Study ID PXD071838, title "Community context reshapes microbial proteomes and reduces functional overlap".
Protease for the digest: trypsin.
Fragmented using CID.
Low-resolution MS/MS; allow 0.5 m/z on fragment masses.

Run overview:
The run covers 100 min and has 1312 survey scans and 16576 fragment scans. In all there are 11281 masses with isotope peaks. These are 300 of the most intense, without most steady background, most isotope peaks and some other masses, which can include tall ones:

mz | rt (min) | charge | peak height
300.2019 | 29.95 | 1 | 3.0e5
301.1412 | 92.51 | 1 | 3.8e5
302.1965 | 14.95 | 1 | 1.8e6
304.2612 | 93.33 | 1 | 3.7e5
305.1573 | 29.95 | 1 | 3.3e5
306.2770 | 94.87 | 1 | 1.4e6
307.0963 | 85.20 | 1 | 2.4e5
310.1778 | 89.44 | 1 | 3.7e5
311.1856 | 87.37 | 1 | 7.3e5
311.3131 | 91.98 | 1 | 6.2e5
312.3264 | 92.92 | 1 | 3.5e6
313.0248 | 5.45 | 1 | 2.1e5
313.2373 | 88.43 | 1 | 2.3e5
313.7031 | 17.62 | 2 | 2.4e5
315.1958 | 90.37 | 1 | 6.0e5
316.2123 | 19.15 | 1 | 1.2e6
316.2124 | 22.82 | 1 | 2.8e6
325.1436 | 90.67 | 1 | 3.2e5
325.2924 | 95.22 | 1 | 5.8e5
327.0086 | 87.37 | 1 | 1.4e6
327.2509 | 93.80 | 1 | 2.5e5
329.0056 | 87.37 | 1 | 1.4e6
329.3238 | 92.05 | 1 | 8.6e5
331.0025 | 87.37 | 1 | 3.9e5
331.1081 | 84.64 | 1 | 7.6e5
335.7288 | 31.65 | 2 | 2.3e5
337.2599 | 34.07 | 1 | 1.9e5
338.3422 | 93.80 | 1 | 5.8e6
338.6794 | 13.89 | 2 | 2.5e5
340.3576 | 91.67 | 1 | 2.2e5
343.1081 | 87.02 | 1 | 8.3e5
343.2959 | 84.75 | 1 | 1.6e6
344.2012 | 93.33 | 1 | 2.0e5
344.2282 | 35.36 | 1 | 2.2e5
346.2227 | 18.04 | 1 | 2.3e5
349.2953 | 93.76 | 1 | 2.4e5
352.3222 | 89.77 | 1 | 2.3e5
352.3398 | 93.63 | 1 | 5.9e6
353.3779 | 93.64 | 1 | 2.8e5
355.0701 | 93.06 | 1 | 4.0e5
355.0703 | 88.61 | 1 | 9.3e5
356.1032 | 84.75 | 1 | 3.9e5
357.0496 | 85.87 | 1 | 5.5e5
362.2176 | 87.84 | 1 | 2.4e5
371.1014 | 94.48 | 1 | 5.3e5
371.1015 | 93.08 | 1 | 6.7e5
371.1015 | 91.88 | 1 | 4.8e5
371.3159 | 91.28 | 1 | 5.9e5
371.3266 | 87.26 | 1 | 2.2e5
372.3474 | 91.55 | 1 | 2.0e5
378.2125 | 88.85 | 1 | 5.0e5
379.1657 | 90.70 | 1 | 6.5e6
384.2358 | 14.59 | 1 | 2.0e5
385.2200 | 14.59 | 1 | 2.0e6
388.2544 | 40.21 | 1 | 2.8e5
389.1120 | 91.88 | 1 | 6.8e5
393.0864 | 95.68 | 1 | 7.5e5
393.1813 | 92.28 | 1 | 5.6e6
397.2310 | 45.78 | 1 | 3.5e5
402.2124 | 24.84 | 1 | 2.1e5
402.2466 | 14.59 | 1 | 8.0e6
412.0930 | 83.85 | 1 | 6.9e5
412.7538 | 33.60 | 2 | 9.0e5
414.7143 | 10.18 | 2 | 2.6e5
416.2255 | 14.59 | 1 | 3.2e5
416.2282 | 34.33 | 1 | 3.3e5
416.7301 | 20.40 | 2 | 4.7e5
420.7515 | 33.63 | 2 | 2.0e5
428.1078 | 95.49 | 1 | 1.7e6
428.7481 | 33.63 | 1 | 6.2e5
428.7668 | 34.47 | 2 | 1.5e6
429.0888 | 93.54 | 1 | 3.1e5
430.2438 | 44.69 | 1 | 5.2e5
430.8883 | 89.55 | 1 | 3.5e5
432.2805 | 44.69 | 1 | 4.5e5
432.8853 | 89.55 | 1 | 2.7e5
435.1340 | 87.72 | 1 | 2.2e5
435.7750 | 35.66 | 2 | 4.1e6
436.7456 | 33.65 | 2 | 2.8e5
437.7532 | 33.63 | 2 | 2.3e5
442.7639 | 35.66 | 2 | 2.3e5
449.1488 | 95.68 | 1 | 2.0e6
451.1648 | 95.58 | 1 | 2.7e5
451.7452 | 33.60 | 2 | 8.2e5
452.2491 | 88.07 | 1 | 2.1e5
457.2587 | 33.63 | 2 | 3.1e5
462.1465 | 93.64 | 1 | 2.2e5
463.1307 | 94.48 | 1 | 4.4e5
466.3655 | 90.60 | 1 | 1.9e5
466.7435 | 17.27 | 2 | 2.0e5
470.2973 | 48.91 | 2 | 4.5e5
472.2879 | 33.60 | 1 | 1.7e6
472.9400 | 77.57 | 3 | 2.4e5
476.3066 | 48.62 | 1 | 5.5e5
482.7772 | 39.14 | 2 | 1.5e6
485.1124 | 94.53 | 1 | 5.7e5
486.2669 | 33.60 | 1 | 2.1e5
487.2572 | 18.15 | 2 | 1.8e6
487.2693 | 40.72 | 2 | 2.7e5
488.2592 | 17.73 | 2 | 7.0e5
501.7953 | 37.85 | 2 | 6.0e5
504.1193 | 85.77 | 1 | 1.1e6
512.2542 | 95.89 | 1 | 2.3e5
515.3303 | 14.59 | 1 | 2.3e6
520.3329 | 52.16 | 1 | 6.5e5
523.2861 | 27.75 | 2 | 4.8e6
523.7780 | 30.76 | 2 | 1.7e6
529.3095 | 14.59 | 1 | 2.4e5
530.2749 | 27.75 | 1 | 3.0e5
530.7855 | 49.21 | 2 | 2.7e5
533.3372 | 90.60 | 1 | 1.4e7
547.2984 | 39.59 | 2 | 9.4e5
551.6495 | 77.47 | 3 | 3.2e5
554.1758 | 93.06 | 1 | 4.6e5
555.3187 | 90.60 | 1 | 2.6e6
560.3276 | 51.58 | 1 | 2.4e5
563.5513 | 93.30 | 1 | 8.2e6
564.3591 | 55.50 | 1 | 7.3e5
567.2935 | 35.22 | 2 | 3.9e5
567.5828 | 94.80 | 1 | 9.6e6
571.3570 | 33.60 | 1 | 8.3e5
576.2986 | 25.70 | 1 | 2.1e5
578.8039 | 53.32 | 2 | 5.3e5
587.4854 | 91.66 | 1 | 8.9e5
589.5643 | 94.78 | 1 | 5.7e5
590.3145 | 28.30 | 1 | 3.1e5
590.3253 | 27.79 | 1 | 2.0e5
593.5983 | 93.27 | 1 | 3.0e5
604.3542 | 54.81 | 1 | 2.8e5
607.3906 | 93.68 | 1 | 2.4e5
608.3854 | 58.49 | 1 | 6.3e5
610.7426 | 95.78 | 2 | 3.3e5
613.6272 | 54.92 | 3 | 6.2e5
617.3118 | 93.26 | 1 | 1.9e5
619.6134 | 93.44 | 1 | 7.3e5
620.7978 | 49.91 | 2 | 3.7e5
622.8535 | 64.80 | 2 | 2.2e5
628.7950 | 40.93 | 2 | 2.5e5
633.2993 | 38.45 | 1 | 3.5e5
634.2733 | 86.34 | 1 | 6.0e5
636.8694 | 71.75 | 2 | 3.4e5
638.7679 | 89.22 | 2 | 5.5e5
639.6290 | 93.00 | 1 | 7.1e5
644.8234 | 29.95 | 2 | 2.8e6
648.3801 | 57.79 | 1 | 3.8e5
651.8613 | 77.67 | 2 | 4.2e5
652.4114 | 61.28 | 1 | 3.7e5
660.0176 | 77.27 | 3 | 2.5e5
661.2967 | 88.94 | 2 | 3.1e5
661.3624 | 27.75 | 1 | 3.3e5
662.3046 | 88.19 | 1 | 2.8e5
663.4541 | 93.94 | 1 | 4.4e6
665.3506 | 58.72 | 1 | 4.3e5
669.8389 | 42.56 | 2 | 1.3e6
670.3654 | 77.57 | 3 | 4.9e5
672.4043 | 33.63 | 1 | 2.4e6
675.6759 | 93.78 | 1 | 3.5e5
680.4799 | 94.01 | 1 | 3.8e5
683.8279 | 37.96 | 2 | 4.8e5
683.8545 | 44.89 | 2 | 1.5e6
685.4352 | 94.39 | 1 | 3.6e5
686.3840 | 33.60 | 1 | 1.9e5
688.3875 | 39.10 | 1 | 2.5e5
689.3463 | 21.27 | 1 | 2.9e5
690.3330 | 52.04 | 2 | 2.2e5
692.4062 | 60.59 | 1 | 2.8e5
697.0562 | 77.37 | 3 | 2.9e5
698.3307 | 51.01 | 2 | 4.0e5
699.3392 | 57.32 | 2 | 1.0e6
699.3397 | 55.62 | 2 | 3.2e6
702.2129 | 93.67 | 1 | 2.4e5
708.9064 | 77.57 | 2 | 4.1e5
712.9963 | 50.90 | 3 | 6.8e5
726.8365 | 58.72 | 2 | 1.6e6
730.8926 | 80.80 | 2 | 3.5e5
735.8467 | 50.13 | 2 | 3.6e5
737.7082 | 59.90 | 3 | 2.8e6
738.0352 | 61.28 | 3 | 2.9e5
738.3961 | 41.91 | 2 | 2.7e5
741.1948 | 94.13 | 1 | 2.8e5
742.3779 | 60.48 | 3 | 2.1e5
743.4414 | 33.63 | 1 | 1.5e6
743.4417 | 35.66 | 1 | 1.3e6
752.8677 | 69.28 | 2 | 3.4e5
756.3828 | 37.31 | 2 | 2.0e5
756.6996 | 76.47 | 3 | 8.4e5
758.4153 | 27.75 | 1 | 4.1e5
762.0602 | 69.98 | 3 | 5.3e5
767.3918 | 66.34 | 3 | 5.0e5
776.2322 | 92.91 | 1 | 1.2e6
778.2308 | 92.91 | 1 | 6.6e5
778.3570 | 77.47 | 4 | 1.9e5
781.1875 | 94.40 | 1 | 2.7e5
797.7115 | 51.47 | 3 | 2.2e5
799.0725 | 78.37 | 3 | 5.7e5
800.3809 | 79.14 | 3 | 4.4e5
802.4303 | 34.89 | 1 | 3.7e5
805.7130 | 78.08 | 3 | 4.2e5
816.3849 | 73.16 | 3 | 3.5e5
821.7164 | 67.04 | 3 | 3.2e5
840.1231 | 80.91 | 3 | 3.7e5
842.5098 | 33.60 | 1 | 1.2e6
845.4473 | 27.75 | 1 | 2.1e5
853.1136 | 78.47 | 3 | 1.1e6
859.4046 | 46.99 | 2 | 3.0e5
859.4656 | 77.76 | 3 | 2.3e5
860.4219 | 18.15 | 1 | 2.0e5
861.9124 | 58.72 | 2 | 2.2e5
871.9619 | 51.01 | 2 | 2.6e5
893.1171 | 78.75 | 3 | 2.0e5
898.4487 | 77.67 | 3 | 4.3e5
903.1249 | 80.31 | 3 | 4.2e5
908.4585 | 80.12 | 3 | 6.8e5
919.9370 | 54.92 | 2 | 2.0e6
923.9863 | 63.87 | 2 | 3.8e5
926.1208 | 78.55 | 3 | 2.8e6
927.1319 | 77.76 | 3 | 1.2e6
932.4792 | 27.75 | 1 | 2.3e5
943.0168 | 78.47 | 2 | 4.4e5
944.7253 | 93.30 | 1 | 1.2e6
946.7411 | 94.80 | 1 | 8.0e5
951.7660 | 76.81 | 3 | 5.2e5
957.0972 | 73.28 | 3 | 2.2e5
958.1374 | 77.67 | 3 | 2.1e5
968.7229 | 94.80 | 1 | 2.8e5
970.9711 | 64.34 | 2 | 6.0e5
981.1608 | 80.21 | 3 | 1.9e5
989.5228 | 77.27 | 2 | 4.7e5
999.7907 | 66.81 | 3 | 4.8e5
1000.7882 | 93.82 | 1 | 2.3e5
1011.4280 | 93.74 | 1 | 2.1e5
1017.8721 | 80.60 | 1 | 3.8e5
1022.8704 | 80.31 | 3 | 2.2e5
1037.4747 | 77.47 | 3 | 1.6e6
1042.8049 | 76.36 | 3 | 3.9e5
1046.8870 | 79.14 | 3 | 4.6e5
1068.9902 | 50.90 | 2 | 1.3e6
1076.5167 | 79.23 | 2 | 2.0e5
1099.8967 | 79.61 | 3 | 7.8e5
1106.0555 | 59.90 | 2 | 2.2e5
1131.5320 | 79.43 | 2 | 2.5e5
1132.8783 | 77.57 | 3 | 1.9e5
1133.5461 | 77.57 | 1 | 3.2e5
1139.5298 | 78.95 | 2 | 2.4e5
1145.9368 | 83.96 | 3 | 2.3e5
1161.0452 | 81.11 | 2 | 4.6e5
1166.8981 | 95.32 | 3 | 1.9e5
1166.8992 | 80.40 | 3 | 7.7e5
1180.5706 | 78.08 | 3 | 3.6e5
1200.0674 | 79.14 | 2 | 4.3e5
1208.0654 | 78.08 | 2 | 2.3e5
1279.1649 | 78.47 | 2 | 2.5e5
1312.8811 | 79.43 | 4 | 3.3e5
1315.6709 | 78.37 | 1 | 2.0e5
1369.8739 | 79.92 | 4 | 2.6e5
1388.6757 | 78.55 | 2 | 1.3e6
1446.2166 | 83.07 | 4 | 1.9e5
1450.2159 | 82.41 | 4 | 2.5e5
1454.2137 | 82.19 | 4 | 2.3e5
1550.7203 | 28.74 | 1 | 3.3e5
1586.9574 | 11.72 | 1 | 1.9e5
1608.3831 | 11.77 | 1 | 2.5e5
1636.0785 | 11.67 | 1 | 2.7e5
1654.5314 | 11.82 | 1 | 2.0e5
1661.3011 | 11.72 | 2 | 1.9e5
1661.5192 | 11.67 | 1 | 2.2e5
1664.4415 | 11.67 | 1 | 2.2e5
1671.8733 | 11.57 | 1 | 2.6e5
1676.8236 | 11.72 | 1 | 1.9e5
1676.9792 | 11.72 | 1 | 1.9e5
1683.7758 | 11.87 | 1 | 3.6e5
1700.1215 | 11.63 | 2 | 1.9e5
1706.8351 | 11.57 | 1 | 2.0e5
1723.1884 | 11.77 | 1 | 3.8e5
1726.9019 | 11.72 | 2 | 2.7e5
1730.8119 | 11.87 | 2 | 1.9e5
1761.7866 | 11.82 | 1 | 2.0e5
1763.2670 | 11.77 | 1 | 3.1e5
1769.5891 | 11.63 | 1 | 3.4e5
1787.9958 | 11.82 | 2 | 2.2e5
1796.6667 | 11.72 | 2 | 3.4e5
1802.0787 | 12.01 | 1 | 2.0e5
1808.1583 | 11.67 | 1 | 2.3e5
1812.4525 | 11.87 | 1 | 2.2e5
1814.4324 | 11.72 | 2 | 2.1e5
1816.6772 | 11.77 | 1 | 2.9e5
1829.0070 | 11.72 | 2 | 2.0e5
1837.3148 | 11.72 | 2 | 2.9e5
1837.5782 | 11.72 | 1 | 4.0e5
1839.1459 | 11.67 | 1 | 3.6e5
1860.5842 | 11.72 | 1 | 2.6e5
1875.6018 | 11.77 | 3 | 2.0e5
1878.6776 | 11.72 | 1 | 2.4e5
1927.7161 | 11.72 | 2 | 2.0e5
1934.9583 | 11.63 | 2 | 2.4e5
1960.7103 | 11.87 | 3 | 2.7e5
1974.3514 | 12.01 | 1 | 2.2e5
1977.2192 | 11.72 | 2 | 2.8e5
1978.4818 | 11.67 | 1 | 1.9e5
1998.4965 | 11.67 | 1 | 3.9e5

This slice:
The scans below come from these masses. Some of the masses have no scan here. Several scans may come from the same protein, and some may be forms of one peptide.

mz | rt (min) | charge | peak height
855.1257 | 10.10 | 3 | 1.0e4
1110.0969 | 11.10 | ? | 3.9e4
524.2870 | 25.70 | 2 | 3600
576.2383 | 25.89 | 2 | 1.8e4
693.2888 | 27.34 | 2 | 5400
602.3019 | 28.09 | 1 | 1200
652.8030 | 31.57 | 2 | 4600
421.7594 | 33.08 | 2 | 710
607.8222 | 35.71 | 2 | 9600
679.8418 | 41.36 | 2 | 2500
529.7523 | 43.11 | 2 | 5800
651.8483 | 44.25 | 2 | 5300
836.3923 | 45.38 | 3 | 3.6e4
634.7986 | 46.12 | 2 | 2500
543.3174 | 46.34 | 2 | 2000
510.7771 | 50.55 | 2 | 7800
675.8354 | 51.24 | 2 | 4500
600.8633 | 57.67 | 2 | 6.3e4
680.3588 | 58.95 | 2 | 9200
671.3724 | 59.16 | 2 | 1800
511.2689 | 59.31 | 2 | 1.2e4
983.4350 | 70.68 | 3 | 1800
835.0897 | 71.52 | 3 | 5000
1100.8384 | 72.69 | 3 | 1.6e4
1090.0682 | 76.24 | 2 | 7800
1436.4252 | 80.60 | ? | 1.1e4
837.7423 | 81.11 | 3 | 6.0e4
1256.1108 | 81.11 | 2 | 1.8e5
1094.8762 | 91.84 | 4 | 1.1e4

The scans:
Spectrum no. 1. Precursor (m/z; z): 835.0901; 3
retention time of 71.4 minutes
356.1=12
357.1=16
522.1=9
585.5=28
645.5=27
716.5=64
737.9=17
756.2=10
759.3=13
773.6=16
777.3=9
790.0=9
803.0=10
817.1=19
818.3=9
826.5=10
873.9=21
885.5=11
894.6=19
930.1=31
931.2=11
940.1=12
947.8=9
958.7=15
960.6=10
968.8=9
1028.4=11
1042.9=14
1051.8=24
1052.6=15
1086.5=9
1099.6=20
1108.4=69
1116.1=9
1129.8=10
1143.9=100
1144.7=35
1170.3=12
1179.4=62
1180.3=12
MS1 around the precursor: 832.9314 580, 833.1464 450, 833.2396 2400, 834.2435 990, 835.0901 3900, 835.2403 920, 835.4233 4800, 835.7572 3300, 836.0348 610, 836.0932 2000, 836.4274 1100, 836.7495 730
Peptide: AVLGAIDKAEAEDDFELADQLAAK
How sure: 90%
Runners-up: n/a
From: Threonine synthase (SAMN02745229_03734, A0A1M6EI46, Butyrivibrio fibrisolvens)
Annotated peaks: y6 = 645.5, y7 = 716.5, b15 2+ = 773.6, b17-H2O 2+ = 885.5, b17 2+ = 894.6, b18 2+ = 930.1, y9 = 958.7, b10 = 968.8, b20 2+ = 1051.8, b21 2+ = 1108.4, b22 2+ = 1143.9, b23-H2O 2+ = 1170.3, b23 2+ = 1179.4

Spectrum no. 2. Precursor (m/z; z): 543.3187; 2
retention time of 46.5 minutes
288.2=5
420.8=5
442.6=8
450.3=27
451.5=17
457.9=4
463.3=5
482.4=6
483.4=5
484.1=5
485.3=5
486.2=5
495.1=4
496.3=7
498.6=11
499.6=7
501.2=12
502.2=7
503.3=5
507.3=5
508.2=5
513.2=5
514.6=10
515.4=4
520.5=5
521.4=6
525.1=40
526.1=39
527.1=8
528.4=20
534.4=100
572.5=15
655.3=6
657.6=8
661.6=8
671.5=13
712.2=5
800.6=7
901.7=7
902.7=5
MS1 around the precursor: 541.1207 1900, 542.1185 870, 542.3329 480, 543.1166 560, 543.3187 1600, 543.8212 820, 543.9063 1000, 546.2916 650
Peptide: LATEVANVLR
How sure: 99%
Runners-up: n/a
From: Large ribosomal subunit protein uL13 (rplM, A0A1M5ZSK8, Butyrivibrio fibrisolvens)
Annotated peaks: y2 = 288.2, b5-H2O = 496.3, y4 = 501.2, b5 = 514.6, b5 isotope = 515.4, prec-H2O 2+ = 534.4, y5 = 572.5, y6 = 671.5, y7 = 800.6, y8 = 901.7, y8 isotope = 902.7

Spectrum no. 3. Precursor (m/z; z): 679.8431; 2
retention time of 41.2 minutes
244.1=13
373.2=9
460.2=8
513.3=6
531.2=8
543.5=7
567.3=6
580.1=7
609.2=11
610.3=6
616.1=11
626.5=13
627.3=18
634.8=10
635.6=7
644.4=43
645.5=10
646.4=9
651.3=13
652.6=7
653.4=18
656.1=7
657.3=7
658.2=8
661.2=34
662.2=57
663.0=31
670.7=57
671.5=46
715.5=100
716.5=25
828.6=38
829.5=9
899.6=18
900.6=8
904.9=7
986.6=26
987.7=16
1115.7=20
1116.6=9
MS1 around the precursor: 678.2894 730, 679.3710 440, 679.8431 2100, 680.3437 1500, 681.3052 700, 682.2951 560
Peptide: NEESALPLAEGTK
How sure: 90%
Runners-up: n/a
From: Beta-glucosidase (SAMN02745229_00661, A0A1M5TY94, Butyrivibrio fibrisolvens)
Annotated peaks: b2 = 244.1, b3 = 373.2, b4 = 460.2, b5-H2O = 513.3, b5 = 531.2, b6-NH3 = 627.3, b6 = 644.4, b6 isotope = 645.5, prec-H2O 2+ = 670.7, y7 = 715.5, y7 isotope = 716.5, y8 = 828.6, y8 isotope = 829.5, y9 = 899.6, y9 isotope = 900.6, y10 = 986.6, y10 isotope = 987.7, y11 = 1115.7, y11 isotope = 1116.6

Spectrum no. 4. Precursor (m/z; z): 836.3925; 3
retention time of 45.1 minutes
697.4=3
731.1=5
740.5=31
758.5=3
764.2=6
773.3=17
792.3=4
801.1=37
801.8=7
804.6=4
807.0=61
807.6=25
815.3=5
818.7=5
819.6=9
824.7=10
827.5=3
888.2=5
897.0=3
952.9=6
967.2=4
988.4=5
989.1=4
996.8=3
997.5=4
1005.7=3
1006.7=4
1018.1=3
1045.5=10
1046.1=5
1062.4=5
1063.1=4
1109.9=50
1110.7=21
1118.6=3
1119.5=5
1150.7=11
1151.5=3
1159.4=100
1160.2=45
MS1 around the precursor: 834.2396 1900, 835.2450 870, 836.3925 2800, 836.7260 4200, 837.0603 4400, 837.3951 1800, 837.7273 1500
Peptide: TGILIEDENDKKESSDEANEVTA
How sure: 99%
Runners-up: n/a
From: Queuosine precursor transporter (SAMN02745229_03957, A0A1M6FRA0, Butyrivibrio fibrisolvens)
Annotated peaks: b21 3+ = 773.3, b22 3+ = 807.0, b19 2+ = 1045.5, b20 2+ = 1109.9, y20 2+ = 1118.6, b21 2+ = 1159.4

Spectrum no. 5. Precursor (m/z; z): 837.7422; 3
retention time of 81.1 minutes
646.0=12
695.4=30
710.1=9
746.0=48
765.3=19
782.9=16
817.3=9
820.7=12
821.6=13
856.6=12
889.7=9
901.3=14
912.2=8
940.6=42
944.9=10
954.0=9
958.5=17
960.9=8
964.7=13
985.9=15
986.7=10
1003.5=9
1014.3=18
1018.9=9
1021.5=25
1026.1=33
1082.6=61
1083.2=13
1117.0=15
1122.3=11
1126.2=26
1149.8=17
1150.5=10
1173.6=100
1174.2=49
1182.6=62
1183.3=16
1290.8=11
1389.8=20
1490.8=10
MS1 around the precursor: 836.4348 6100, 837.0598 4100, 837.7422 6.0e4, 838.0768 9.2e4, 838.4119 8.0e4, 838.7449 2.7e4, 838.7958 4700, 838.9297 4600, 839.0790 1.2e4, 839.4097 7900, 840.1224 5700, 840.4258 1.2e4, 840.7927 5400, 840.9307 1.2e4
Peptide: NVSEEVNEIFEVTGFQDILSIE
How sure: 90%
Runners-up: n/a
From: Anti-sigma factor antagonist (SAMN02745229_00778, A0A1M5UXG1, Butyrivibrio fibrisolvens)
Annotated peaks: b11 2+ = 646.0, b12 2+ = 695.4, b13 2+ = 746.0, b14-H2O 2+ = 765.3, y7 = 817.3, b8 = 901.3, b16 2+ = 912.2, y9-H2O = 1003.5, b9 = 1014.3, y9 = 1021.5, b18 2+ = 1026.1, b19 2+ = 1082.6, b20-H2O 2+ = 1117.0, b20 2+ = 1126.2, b21-H2O 2+ = 1173.6, b21 2+ = 1182.6, b12 = 1389.8, b13 = 1490.8

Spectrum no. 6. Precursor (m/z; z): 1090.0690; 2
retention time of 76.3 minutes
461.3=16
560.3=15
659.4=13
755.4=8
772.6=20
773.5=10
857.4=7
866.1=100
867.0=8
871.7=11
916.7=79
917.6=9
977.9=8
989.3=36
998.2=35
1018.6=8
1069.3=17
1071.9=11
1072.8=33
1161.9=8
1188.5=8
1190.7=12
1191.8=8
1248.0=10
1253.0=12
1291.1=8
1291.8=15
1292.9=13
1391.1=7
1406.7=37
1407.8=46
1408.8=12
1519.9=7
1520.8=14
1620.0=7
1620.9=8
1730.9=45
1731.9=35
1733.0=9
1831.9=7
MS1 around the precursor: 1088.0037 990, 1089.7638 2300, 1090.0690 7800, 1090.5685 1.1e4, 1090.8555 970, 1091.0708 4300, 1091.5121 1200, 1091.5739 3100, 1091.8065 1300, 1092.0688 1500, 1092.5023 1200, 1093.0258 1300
Peptide: AIYTPNIDTGDFVIVVNAEK
How sure: 99%
Runners-up: n/a
From: Large ribosomal subunit protein uL13 (rplM, A0A1M5ZSK8, Butyrivibrio fibrisolvens)
Annotated peaks: y4 = 461.3, y5 = 560.3, y6 = 659.4, y7 = 772.6, b7 = 773.5, y16 2+ = 866.1, y8 = 871.7, y17 2+ = 916.7, y18 2+ = 998.2, y11 = 1190.7, y11 isotope = 1191.8, y12 = 1291.8, y12 isotope = 1292.9, y13 = 1406.7, b13 = 1407.8, b13 isotope = 1408.8, y14 = 1519.9, b14 = 1520.8, b15 = 1620.0, b15 isotope = 1620.9, y16 = 1730.9, y16 isotope = 1731.9, y17 = 1831.9

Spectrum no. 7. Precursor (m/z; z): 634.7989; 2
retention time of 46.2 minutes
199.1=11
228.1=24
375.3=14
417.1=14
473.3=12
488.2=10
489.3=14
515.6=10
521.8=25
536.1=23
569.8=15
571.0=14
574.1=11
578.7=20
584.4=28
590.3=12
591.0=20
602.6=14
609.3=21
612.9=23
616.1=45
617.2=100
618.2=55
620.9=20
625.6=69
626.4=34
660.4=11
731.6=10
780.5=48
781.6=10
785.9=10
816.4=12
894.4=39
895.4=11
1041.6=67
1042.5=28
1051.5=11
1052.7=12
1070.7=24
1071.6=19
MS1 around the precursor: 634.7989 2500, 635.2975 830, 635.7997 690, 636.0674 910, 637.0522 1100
Peptide: INFNGNEFDAK
How sure: 99%
Runners-up: n/a
From: Phosphocarrier protein (SAMN02745229_00589, A0A1M5TPZ2, Butyrivibrio fibrisolvens)
Annotated peaks: b2 = 228.1, b3 = 375.3, b4 = 489.3, y5 = 609.3, prec-H2O 2+ = 625.6, b6 = 660.4, y7 = 780.5, y7 isotope = 781.6, y8 = 894.4, y8 isotope = 895.4, y9 = 1041.6, y9 isotope = 1042.5, b9 = 1051.5

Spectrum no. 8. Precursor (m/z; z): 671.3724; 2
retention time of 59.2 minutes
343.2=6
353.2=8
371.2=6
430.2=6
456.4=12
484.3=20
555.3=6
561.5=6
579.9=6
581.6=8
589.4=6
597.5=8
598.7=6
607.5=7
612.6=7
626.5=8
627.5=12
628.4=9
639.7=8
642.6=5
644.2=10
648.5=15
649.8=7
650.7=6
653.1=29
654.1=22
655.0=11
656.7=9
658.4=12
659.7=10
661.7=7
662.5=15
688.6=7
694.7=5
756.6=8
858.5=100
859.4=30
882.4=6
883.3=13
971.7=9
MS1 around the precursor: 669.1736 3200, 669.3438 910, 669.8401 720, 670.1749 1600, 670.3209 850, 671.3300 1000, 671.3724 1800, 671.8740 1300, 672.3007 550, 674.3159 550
Peptide: AGLEIPEAVSSIR
How sure: 90%
Runners-up: n/a
From: Threonine synthase (SAMN02745229_03734, A0A1M6EI46, Butyrivibrio fibrisolvens)
Annotated peaks: a4 = 343.2, b4-H2O = 353.2, b4 = 371.2, a5 = 456.4, b5 = 484.3, y5 = 561.5, b6 = 581.6, y11 2+ = 607.5, prec-H2O 2+ = 662.5, y8 = 858.5, y8 isotope = 859.4, y9 = 971.7

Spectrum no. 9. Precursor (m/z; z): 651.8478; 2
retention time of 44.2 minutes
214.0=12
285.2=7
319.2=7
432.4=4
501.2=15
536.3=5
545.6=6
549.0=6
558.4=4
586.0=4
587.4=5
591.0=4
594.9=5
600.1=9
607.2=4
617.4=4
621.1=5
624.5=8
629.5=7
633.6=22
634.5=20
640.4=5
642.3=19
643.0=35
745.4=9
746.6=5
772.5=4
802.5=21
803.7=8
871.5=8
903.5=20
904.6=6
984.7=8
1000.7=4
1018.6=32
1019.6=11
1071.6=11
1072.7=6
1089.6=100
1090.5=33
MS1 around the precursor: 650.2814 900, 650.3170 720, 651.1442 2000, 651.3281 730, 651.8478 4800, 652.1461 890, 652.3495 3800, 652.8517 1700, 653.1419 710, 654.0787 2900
Peptide: NVADTGVDVIATK
How sure: 99%
Runners-up: n/a
From: CxxC motif-containing protein (SAMN02745229_00327, A0A1M5QIM2, Butyrivibrio fibrisolvens)
Annotated peaks: b2 = 214.0, b3 = 285.2, y3 = 319.2, y4 = 432.4, b5 = 501.2, y11-H2O 2+ = 536.3, y11 2+ = 545.6, b6 = 558.4, y12 2+ = 594.9, b7-NH3 = 640.4, prec-H2O 2+ = 643.0, y7 = 745.4, y7 isotope = 746.6, b8 = 772.5, y8 = 802.5, y8 isotope = 803.7, b9 = 871.5, y9 = 903.5, y9 isotope = 904.6, y10-H2O = 1000.7, y10 = 1018.6, y10 isotope = 1019.6, y11-H2O = 1071.6, y11 = 1089.6, y11 isotope = 1090.5

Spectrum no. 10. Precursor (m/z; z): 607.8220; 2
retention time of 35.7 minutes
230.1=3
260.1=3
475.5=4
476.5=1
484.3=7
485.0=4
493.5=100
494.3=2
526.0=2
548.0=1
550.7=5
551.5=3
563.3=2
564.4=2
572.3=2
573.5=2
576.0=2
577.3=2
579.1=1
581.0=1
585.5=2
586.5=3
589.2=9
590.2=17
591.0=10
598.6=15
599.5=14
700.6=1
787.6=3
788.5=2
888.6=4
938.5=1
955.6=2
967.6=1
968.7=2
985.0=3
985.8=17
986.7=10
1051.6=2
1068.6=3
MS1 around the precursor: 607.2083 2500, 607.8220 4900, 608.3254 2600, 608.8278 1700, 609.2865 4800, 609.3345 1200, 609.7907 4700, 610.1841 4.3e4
Peptide: NDPTSNNLVIK
How sure: 99%
Runners-up: n/a
From: ABC-2 type transport system permease protein (SAMN02745229_03653, A0A1M6E427, Butyrivibrio fibrisolvens)
Annotated peaks: b2 = 230.1, y2 = 260.1, y9 2+ = 493.5, y10 2+ = 550.7, y5 = 586.5, prec-H2O 2+ = 598.6, y7 = 787.6, y7 isotope = 788.5, y8 = 888.6, b9 = 955.6, y9 = 985.8, y9 isotope = 986.7, b10 = 1068.6

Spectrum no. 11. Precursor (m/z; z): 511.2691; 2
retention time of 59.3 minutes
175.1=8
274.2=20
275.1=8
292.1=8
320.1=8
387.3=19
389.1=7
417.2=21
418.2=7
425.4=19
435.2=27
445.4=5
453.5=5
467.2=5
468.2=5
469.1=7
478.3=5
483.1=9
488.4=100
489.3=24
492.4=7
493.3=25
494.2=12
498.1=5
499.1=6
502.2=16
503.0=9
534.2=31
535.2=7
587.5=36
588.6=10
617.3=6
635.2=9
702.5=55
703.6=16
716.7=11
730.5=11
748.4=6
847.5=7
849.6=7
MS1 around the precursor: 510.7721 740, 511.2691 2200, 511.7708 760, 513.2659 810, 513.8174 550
Peptide: N(deam)GFDVTIVR
How sure: 98%
Runners-up: n/a
From: ABC-2 type transport system permease protein (SAMN02745229_03653, A0A1M6E427, Butyrivibrio fibrisolvens)
Annotated peaks: y1 = 175.1, y2 = 274.2, a3 = 292.1, b3 = 320.1, y3 = 387.3, b4-H2O = 417.2, y7 2+ = 425.4, b4 = 435.2, y4 = 488.4, y4 isotope = 489.3, prec-H2O 2+ = 502.2, b5 = 534.2, b5 isotope = 535.2, y5 = 587.5, y5 isotope = 588.6, b6-H2O = 617.3, b6 = 635.2, y6 = 702.5, y6 isotope = 703.6, b7 = 748.4, b8 = 847.5, y7 = 849.6

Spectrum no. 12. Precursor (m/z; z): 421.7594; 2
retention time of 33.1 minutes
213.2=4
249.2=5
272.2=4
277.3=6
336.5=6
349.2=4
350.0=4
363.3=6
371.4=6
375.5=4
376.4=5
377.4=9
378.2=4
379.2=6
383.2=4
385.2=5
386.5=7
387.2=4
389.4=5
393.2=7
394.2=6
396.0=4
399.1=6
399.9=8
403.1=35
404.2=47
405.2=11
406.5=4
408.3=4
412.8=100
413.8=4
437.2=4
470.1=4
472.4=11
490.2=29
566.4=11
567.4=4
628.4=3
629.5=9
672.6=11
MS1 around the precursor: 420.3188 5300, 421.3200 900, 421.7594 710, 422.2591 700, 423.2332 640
Peptide: unidentified

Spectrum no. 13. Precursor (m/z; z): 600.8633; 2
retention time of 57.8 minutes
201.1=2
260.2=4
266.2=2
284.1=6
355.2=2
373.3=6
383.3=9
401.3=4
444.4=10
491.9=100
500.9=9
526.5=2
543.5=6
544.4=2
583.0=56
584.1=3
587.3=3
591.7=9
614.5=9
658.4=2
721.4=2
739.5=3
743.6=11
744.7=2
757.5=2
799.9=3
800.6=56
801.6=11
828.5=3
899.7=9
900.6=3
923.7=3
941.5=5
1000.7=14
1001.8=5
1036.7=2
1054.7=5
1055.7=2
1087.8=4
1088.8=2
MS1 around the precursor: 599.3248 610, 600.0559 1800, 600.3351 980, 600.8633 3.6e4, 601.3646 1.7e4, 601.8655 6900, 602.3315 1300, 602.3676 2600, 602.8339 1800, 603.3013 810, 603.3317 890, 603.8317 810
Peptide: ISTVGEAVALIK
How sure: 99%
Runners-up: n/a
From: Acyl carrier protein (acpP, A0A1M5TA80, Butyrivibrio fibrisolvens)
Annotated peaks: b2 = 201.1, y2 = 260.2, b4-H2O = 383.3, b4 = 401.3, y4 = 444.4, y10-H2O 2+ = 491.9, y10 2+ = 500.9, y5-NH3 = 526.5, y5 = 543.5, y5 isotope = 544.4, b6 = 587.3, prec-H2O 2+ = 591.7, y6 = 614.5, b7 = 658.4, b8-H2O = 739.5, y7 = 743.6, y7 isotope = 744.7, b8 = 757.5, y8 = 800.6, y8 isotope = 801.6, b9 = 828.5, y9 = 899.7, y9 isotope = 900.6, b10-H2O = 923.7, b10 = 941.5, y10 = 1000.7, y10 isotope = 1001.8, b11-H2O = 1036.7, b11 = 1054.7, b11 isotope = 1055.7, y11 = 1087.8, y11 isotope = 1088.8

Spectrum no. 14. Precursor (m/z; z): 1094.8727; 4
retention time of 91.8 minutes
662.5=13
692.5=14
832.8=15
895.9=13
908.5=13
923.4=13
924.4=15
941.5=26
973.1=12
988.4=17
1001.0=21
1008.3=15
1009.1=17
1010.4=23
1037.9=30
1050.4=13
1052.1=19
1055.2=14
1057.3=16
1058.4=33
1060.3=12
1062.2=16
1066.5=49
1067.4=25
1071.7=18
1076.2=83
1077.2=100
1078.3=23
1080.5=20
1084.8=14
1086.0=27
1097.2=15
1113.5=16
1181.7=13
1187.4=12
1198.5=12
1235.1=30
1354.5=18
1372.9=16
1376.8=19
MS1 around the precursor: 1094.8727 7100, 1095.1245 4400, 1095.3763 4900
Peptide: TIIN(deam)VLFLFPLLFTFAVTVIIPLILGIYYSFTDWNGIK
How sure: 20%
Runners-up: TIINVLFLFPLLFTFAVTVIIPLILGIYYSFTDWN(deam)GIK 10%
From: Raffinose/stachyose/melibiose transport system permease protein (SAMN02745229_01876, A0A1M5Z062, Butyrivibrio fibrisolvens), if the peptide is right
Annotated peaks (first sequence): y18 2+ = 1057.3, b19 2+ = 1076.2, y19 2+ = 1113.5

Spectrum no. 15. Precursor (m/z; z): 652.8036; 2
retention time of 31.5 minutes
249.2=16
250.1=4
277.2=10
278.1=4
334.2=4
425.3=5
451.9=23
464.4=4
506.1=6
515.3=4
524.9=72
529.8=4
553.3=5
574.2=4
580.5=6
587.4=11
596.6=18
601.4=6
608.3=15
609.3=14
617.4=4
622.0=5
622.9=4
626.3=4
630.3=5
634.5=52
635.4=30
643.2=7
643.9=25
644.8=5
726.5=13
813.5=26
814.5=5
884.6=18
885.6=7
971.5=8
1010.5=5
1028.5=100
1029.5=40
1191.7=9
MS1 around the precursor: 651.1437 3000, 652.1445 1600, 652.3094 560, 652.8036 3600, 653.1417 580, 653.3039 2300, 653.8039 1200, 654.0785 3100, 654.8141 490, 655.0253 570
Peptide: IYGSASSDVYDK
How sure: 99%
Runners-up: n/a
From: L-dopachrome isomerase (SAMN02745229_02730, A0A1M5ZUU2, Butyrivibrio fibrisolvens)
Annotated peaks: a2 = 249.2, b2 = 277.2, b3 = 334.2, y3 = 425.3, a5 = 464.4, y11-H2O 2+ = 587.4, y11 2+ = 596.6, prec-H2O 2+ = 643.9, y6 = 726.5, y7 = 813.5, y7 isotope = 814.5, y8 = 884.6, y8 isotope = 885.6, y9 = 971.5, y10-H2O = 1010.5, y10 = 1028.5, y10 isotope = 1029.5, y11 = 1191.7

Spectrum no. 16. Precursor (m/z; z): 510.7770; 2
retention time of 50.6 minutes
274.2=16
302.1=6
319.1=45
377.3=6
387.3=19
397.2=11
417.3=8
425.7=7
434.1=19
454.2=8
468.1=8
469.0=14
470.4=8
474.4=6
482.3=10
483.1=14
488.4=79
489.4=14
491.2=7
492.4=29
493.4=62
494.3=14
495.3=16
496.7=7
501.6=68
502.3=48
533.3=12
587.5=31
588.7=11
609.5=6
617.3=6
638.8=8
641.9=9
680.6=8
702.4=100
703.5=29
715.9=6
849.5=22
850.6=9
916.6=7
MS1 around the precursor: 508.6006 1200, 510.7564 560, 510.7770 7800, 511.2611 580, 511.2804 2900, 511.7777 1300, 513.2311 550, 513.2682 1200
Compared with scan 11, this peptide measures about 0.98 Da lighter. Shared peaks include that scan's y2, y3, y4, y5, y6 and y7.
Peptide: NGFDVTIVR
How sure: 99%
Runners-up: n/a
From: ABC-2 type transport system permease protein (SAMN02745229_03653, A0A1M6E427, Butyrivibrio fibrisolvens)
Annotated peaks: y2 = 274.2, b3-NH3 = 302.1, b3 = 319.1, y3 = 387.3, b4-NH3 = 417.3, b4 = 434.1, y8 2+ = 454.2, y4-H2O = 470.4, y4 = 488.4, y4 isotope = 489.4, prec-H2O 2+ = 501.6, b5 = 533.3, y5 = 587.5, b6-NH3 = 617.3, y6 = 702.4, y6 isotope = 703.5, y7 = 849.5, y7 isotope = 850.6

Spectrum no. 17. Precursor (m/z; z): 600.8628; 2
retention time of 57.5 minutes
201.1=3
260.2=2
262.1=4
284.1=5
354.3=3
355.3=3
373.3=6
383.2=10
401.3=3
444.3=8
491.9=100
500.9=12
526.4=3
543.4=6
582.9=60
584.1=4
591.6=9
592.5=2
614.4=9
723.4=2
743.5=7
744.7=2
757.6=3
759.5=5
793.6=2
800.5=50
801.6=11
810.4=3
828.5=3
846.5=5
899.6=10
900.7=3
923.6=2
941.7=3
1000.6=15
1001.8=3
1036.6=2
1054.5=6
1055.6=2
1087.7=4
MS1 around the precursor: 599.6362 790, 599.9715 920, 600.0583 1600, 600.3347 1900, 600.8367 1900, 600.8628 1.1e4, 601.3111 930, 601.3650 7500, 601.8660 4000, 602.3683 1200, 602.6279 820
Same precursor as scan 13 and at about the same time. The peaks in common include scan 13's y5, y6, y7, y8, y9, y10, y10 2+ and y11.
Peptide: ISTVGEAVALIK
How sure: 99%
Runners-up: n/a
From: Acyl carrier protein (acpP, A0A1M5TA80, Butyrivibrio fibrisolvens)
Annotated peaks: b2 = 201.1, y2 = 260.2, b3-H2O = 284.1, y3-H2O = 355.3, b4-H2O = 383.2, b4 = 401.3, y4 = 444.3, y10-H2O 2+ = 491.9, y10 2+ = 500.9, y5-NH3 = 526.4, y5 = 543.4, prec-H2O 2+ = 591.6, y6 = 614.4, y7 = 743.5, y7 isotope = 744.7, y8 = 800.5, y8 isotope = 801.6, b9-H2O = 810.4, b9 = 828.5, y9 = 899.6, y9 isotope = 900.7, b10-H2O = 923.6, b10 = 941.7, y10 = 1000.6, y10 isotope = 1001.8, b11-H2O = 1036.6, b11 = 1054.5, b11 isotope = 1055.6, y11 = 1087.7

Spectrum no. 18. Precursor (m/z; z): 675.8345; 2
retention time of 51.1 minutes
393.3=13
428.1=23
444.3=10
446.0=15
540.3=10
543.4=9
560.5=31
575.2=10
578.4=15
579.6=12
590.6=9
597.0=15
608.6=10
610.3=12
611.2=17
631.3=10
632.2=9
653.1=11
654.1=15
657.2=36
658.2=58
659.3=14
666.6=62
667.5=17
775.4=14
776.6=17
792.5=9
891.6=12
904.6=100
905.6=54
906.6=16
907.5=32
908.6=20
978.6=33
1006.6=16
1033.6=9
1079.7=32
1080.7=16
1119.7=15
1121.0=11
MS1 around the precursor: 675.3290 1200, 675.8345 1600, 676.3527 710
Peptide: GDGSEPTAFIEVK via the M+1 peak
How sure: 40%
Runners-up: n/a
From: L-dopachrome isomerase (SAMN02745229_02730, A0A1M5ZUU2, Butyrivibrio fibrisolvens), if the peptide is right
Annotated peaks: b5-H2O = 428.1, b5 = 446.0, prec-H2O 2+ = 666.6, y8 = 904.6, y8 isotope = 905.6, y9 = 1033.6

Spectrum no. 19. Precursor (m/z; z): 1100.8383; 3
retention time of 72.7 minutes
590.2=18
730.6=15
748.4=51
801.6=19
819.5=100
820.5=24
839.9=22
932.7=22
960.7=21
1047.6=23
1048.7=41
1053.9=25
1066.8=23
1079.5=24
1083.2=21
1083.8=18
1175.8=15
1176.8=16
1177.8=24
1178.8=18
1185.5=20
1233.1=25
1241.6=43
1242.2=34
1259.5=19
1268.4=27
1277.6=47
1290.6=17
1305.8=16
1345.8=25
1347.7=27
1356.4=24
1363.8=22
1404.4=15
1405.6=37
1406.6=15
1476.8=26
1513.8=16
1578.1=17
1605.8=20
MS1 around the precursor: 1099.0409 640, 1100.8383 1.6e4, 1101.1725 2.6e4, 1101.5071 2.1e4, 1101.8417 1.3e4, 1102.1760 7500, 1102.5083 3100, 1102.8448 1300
Peptide: EPSLHEIFIESVGEGAEADDQDIAGTNAEEK
How sure: 99%
Runners-up: n/a
From: ABC-2 type transport system ATP-binding protein (SAMN02745229_03652, A0A1M6E3P2, Butyrivibrio fibrisolvens)
Annotated peaks: y5 = 590.2, y7 = 748.4, y8 = 819.5, y8 isotope = 820.5, y9 = 932.7, y19 2+ = 960.7, y10 = 1047.6, b9-H2O = 1048.7, y21 2+ = 1053.9, b9 = 1066.8, y11 = 1175.8, b10-H2O = 1177.8, b10-H2O isotope = 1178.8, b22 2+ = 1185.5, b23 2+ = 1241.6, b24-H2O 2+ = 1268.4, b24 2+ = 1277.6, y12 = 1290.6, b25 2+ = 1305.8, b26 2+ = 1356.4, b12-H2O = 1363.8, b27-H2O 2+ = 1404.4, y13 = 1405.6, y13 isotope = 1406.6, y14 = 1476.8, b30 2+ = 1578.1, y15 = 1605.8

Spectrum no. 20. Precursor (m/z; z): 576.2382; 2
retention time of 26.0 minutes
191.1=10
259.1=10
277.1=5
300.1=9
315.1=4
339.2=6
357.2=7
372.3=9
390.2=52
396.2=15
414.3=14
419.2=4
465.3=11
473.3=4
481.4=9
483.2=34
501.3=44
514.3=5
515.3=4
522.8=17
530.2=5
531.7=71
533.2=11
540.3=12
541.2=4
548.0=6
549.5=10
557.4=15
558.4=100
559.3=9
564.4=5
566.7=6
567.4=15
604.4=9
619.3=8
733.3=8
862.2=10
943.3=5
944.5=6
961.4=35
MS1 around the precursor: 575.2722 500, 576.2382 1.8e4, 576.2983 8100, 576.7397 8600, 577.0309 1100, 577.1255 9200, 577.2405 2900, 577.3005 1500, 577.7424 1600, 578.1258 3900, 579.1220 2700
Peptide: ESSDEANEVTA
How sure: 99%
Runners-up: n/a
From: Queuosine precursor transporter (SAMN02745229_03957, A0A1M6FRA0, Butyrivibrio fibrisolvens)
Annotated peaks: y2 = 191.1, b5-H2O = 530.2, y5 = 533.2, b5 = 548.0, prec-H2O 2+ = 567.4, y6 = 604.4, b6 = 619.3, b8 = 862.2, b9-H2O = 943.3, b9-NH3 = 944.5, b9 = 961.4

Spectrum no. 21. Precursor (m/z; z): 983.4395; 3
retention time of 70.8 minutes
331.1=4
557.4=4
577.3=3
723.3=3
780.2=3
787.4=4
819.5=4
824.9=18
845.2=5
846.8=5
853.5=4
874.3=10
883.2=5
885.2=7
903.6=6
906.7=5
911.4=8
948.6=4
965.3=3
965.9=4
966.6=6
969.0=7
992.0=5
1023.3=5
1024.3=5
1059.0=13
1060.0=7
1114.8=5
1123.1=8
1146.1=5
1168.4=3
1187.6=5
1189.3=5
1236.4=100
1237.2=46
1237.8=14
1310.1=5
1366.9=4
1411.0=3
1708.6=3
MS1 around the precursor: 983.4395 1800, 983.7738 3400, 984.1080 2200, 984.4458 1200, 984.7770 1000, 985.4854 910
Peptide: SENFPEEAQINMLITDDEGIHEM(ox)NR
How sure: 80%
Runners-up: SENFPEEAQINM(ox)LITDDEGIHEMNR 10%
Same sequence; the site is what is uncertain.
From: Endoribonuclease YbeY (ybeY, A0A1M5PP41, Butyrivibrio fibrisolvens)
Annotated peaks (first sequence): b3 = 331.1, y12 2+ = 723.3, y13 2+ = 780.2, y23 3+ = 911.4, y17 2+ = 1023.3, y19 2+ = 1123.1, y20 2+ = 1187.6, y21 2+ = 1236.4, y23 2+ = 1366.9

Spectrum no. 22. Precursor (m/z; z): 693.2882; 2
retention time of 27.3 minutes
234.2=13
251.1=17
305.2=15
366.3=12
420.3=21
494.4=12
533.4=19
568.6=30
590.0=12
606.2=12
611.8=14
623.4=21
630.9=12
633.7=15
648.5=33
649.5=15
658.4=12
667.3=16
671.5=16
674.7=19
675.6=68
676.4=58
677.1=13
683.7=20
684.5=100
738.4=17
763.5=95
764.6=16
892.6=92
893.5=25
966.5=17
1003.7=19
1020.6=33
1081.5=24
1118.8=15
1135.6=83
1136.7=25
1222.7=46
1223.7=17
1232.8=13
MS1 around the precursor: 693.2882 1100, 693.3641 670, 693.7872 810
Peptide: YSDQEDDLDASK
How sure: 99%
Runners-up: n/a
From: Beta-glucosidase (SAMN02745229_00661, A0A1M5TY94, Butyrivibrio fibrisolvens)
Annotated peaks: y2 = 234.2, y3 = 305.2, b3 = 366.3, y4 = 420.3, b4 = 494.4, y5 = 533.4, y10 2+ = 568.6, b5 = 623.4, y6 = 648.5, y6 isotope = 649.5, prec-H2O 2+ = 684.5, b6 = 738.4, y7 = 763.5, y7 isotope = 764.6, y8 = 892.6, y8 isotope = 893.5, b8 = 966.5, y9 = 1020.6, b9 = 1081.5, y10 = 1135.6, y10 isotope = 1136.7, y11 = 1222.7, y11 isotope = 1223.7

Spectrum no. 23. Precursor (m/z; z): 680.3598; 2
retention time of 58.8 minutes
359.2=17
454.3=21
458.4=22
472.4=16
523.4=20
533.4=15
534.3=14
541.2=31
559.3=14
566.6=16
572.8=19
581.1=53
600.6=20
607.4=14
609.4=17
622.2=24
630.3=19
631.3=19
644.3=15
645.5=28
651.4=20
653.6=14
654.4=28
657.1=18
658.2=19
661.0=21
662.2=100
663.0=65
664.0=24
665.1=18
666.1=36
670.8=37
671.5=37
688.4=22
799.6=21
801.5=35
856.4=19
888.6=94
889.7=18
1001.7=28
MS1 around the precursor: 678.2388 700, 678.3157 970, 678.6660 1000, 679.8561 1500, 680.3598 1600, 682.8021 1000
Peptide: AASELSIDDVIAR
How sure: 99%
Runners-up: n/a
From: Ribose transport system substrate-binding protein (SAMN02745229_03688, A0A1M6E9N2, Butyrivibrio fibrisolvens)
Annotated peaks: b4 = 359.2, b5-H2O = 454.3, y4 = 458.4, b5 = 472.4, b6 = 559.3, y11 2+ = 609.4, b7-H2O = 654.4, prec-H2O 2+ = 671.5, y6 = 688.4, y7 = 801.5, y8 = 888.6, y8 isotope = 889.7, y9 = 1001.7

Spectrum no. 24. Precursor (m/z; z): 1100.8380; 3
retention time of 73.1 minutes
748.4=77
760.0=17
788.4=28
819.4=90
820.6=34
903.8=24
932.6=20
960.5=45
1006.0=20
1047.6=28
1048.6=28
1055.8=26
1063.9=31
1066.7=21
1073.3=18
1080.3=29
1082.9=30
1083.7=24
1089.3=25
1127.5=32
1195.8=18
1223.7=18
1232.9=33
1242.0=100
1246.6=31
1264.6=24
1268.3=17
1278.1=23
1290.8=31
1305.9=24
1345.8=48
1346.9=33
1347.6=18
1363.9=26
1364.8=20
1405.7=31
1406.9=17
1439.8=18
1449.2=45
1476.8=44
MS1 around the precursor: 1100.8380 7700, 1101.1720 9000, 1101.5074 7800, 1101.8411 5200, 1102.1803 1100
Same precursor as scan 19 and at about the same time. The peaks in common include that scan's y7, y8, y9, y10, y12, y13, y14 and y19 2+.
Peptide: EPSLHEIFIESVGEGAEADDQDIAGTNAEEK
How sure: 90%
Runners-up: n/a
From: ABC-2 type transport system ATP-binding protein (SAMN02745229_03652, A0A1M6E3P2, Butyrivibrio fibrisolvens)
Annotated peaks: y7 = 748.4, b7-H2O = 788.4, y8 = 819.4, y8 isotope = 820.6, y9 = 932.6, y19 2+ = 960.5, b19 2+ = 1006.0, y10 = 1047.6, b20 2+ = 1063.9, b9 = 1066.7, b21 2+ = 1127.5, b10 = 1195.8, b23 2+ = 1242.0, b11-H2O = 1264.6, b24-H2O 2+ = 1268.3, y12 = 1290.8, b25 2+ = 1305.9, b12-H2O = 1363.9, b12-H2O isotope = 1364.8, y13 = 1405.7, y13 isotope = 1406.9, b28-H2O 2+ = 1439.8, y14 = 1476.8

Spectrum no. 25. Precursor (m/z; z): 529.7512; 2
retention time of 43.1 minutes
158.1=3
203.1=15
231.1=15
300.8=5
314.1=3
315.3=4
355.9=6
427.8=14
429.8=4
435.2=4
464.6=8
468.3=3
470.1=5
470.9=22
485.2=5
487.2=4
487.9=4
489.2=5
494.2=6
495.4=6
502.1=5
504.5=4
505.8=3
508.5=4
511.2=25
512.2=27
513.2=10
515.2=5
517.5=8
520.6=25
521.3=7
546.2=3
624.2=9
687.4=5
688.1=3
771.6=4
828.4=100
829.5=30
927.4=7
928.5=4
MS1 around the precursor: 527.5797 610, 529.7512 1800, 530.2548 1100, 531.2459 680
Peptide: MVGFENYAK
How sure: 99%
Runners-up: n/a
From: Raffinose/stachyose/melibiose transport system permease protein (SAMN02745229_01876, A0A1M5Z062, Butyrivibrio fibrisolvens)
Annotated peaks: a2 = 203.1, b2 = 231.1, b4 = 435.2, prec-H2O 2+ = 520.6, b5-H2O = 546.2, y5 = 624.2, y6 = 771.6, y7 = 828.4, y7 isotope = 829.5, y8 = 927.4, y8 isotope = 928.5

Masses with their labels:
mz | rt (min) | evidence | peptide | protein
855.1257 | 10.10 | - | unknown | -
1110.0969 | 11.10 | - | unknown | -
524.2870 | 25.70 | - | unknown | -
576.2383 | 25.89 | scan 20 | ESSDEANEVTA | Queuosine precursor transporter (A0A1M6FRA0)
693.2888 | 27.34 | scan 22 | YSDQEDDLDASK | Beta-glucosidase (A0A1M5TY94)
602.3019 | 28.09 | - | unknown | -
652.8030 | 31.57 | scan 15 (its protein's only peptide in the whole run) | IYGSASSDVYDK | L-dopachrome isomerase (A0A1M5ZUU2) (rests on one peptide)
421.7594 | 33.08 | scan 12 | unknown | -
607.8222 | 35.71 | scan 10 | NDPTSNNLVIK | ABC-2 type transport system permease protein (A0A1M6E427)
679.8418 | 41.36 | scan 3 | NEESALPLAEGTK | Beta-glucosidase (A0A1M5TY94)
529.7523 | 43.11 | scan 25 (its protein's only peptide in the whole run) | MVGFENYAK | Raffinose/stachyose/melibiose transport system permease protein (A0A1M5Z062) (rests on one peptide)
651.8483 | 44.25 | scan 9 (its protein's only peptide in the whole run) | NVADTGVDVIATK | CxxC motif-containing protein (A0A1M5QIM2) (rests on one peptide)
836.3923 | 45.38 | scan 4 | TGILIEDENDKKESSDEANEVTA | Queuosine precursor transporter (A0A1M6FRA0)
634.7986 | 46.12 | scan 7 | INFNGNEFDAK | Phosphocarrier protein (A0A1M5TPZ2)
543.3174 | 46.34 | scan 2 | LATEVANVLR | rplM
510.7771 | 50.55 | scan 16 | NGFDVTIVR | ABC-2 type transport system permease protein (A0A1M6E427)
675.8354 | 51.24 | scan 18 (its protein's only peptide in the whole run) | GDGSEPTAFIEVK via the M+1 peak (only a guess) | L-dopachrome isomerase (A0A1M5ZUU2), if the peptide is right (rests on one peptide)
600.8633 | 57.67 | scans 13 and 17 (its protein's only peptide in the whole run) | ISTVGEAVALIK | acpP (rests on one peptide)
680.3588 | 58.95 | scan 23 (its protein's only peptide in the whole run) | AASELSIDDVIAR | Ribose transport system substrate-binding protein (A0A1M6E9N2) (rests on one peptide)
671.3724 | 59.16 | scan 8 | AGLEIPEAVSSIR | Threonine synthase (A0A1M6EI46)
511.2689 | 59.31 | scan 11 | N(deam)GFDVTIVR | ABC-2 type transport system permease protein (A0A1M6E427)
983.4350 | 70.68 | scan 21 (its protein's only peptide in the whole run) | SENFPEEAQINMLITDDEGIHEM(ox)NR (site uncertain) | ybeY (rests on one peptide)
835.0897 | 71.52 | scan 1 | AVLGAIDKAEAEDDFELADQLAAK | Threonine synthase (A0A1M6EI46)
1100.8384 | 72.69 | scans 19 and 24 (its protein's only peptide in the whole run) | EPSLHEIFIESVGEGAEADDQDIAGTNAEEK | ABC-2 type transport system ATP-binding protein (A0A1M6E3P2) (rests on one peptide)
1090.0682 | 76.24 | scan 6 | AIYTPNIDTGDFVIVVNAEK | rplM
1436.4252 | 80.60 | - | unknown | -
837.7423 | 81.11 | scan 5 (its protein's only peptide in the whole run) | NVSEEVNEIFEVTGFQDILSIE | Anti-sigma factor antagonist (A0A1M5UXG1) (rests on one peptide)
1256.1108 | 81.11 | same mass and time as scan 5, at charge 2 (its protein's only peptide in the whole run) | NVSEEVNEIFEVTGFQDILSIE | Anti-sigma factor antagonist (A0A1M5UXG1) (rests on one peptide)
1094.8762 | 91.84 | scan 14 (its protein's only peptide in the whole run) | TIIN(deam)VLFLFPLLFTFAVTVIIPLILGIYYSFTDWNGIK (only a guess) | Raffinose/stachyose/melibiose transport system permease protein (A0A1M5Z062), if the peptide is right (rests on one peptide)

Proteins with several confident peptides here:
- Scans 1 and 8: 2 peptides of Threonine synthase (SAMN02745229_03734, A0A1M6EI46, Butyrivibrio fibrisolvens). These scans cover residues 434-470 of its 495 residues.
- Scans 2 and 6: 2 peptides of Large ribosomal subunit protein uL13 (rplM, A0A1M5ZSK8, Butyrivibrio fibrisolvens). These scans cover residues 28-37 and 42-61 of its 142 residues.
- Scans 3 and 22: 2 peptides of Beta-glucosidase (SAMN02745229_00661, A0A1M5TY94, Butyrivibrio fibrisolvens). These scans cover residues 110-122 and 249-260 of its 974 residues.
- Scans 4 and 20: 2 peptides of Queuosine precursor transporter (SAMN02745229_03957, A0A1M6FRA0, Butyrivibrio fibrisolvens). These scans cover residues 224-246 of its 246 residues.
- Scans 10, 11 and 16: 2 peptides of ABC-2 type transport system permease protein (SAMN02745229_03653, A0A1M6E427, Butyrivibrio fibrisolvens). These scans cover residues 114-124 and 131-139 of its 458 residues.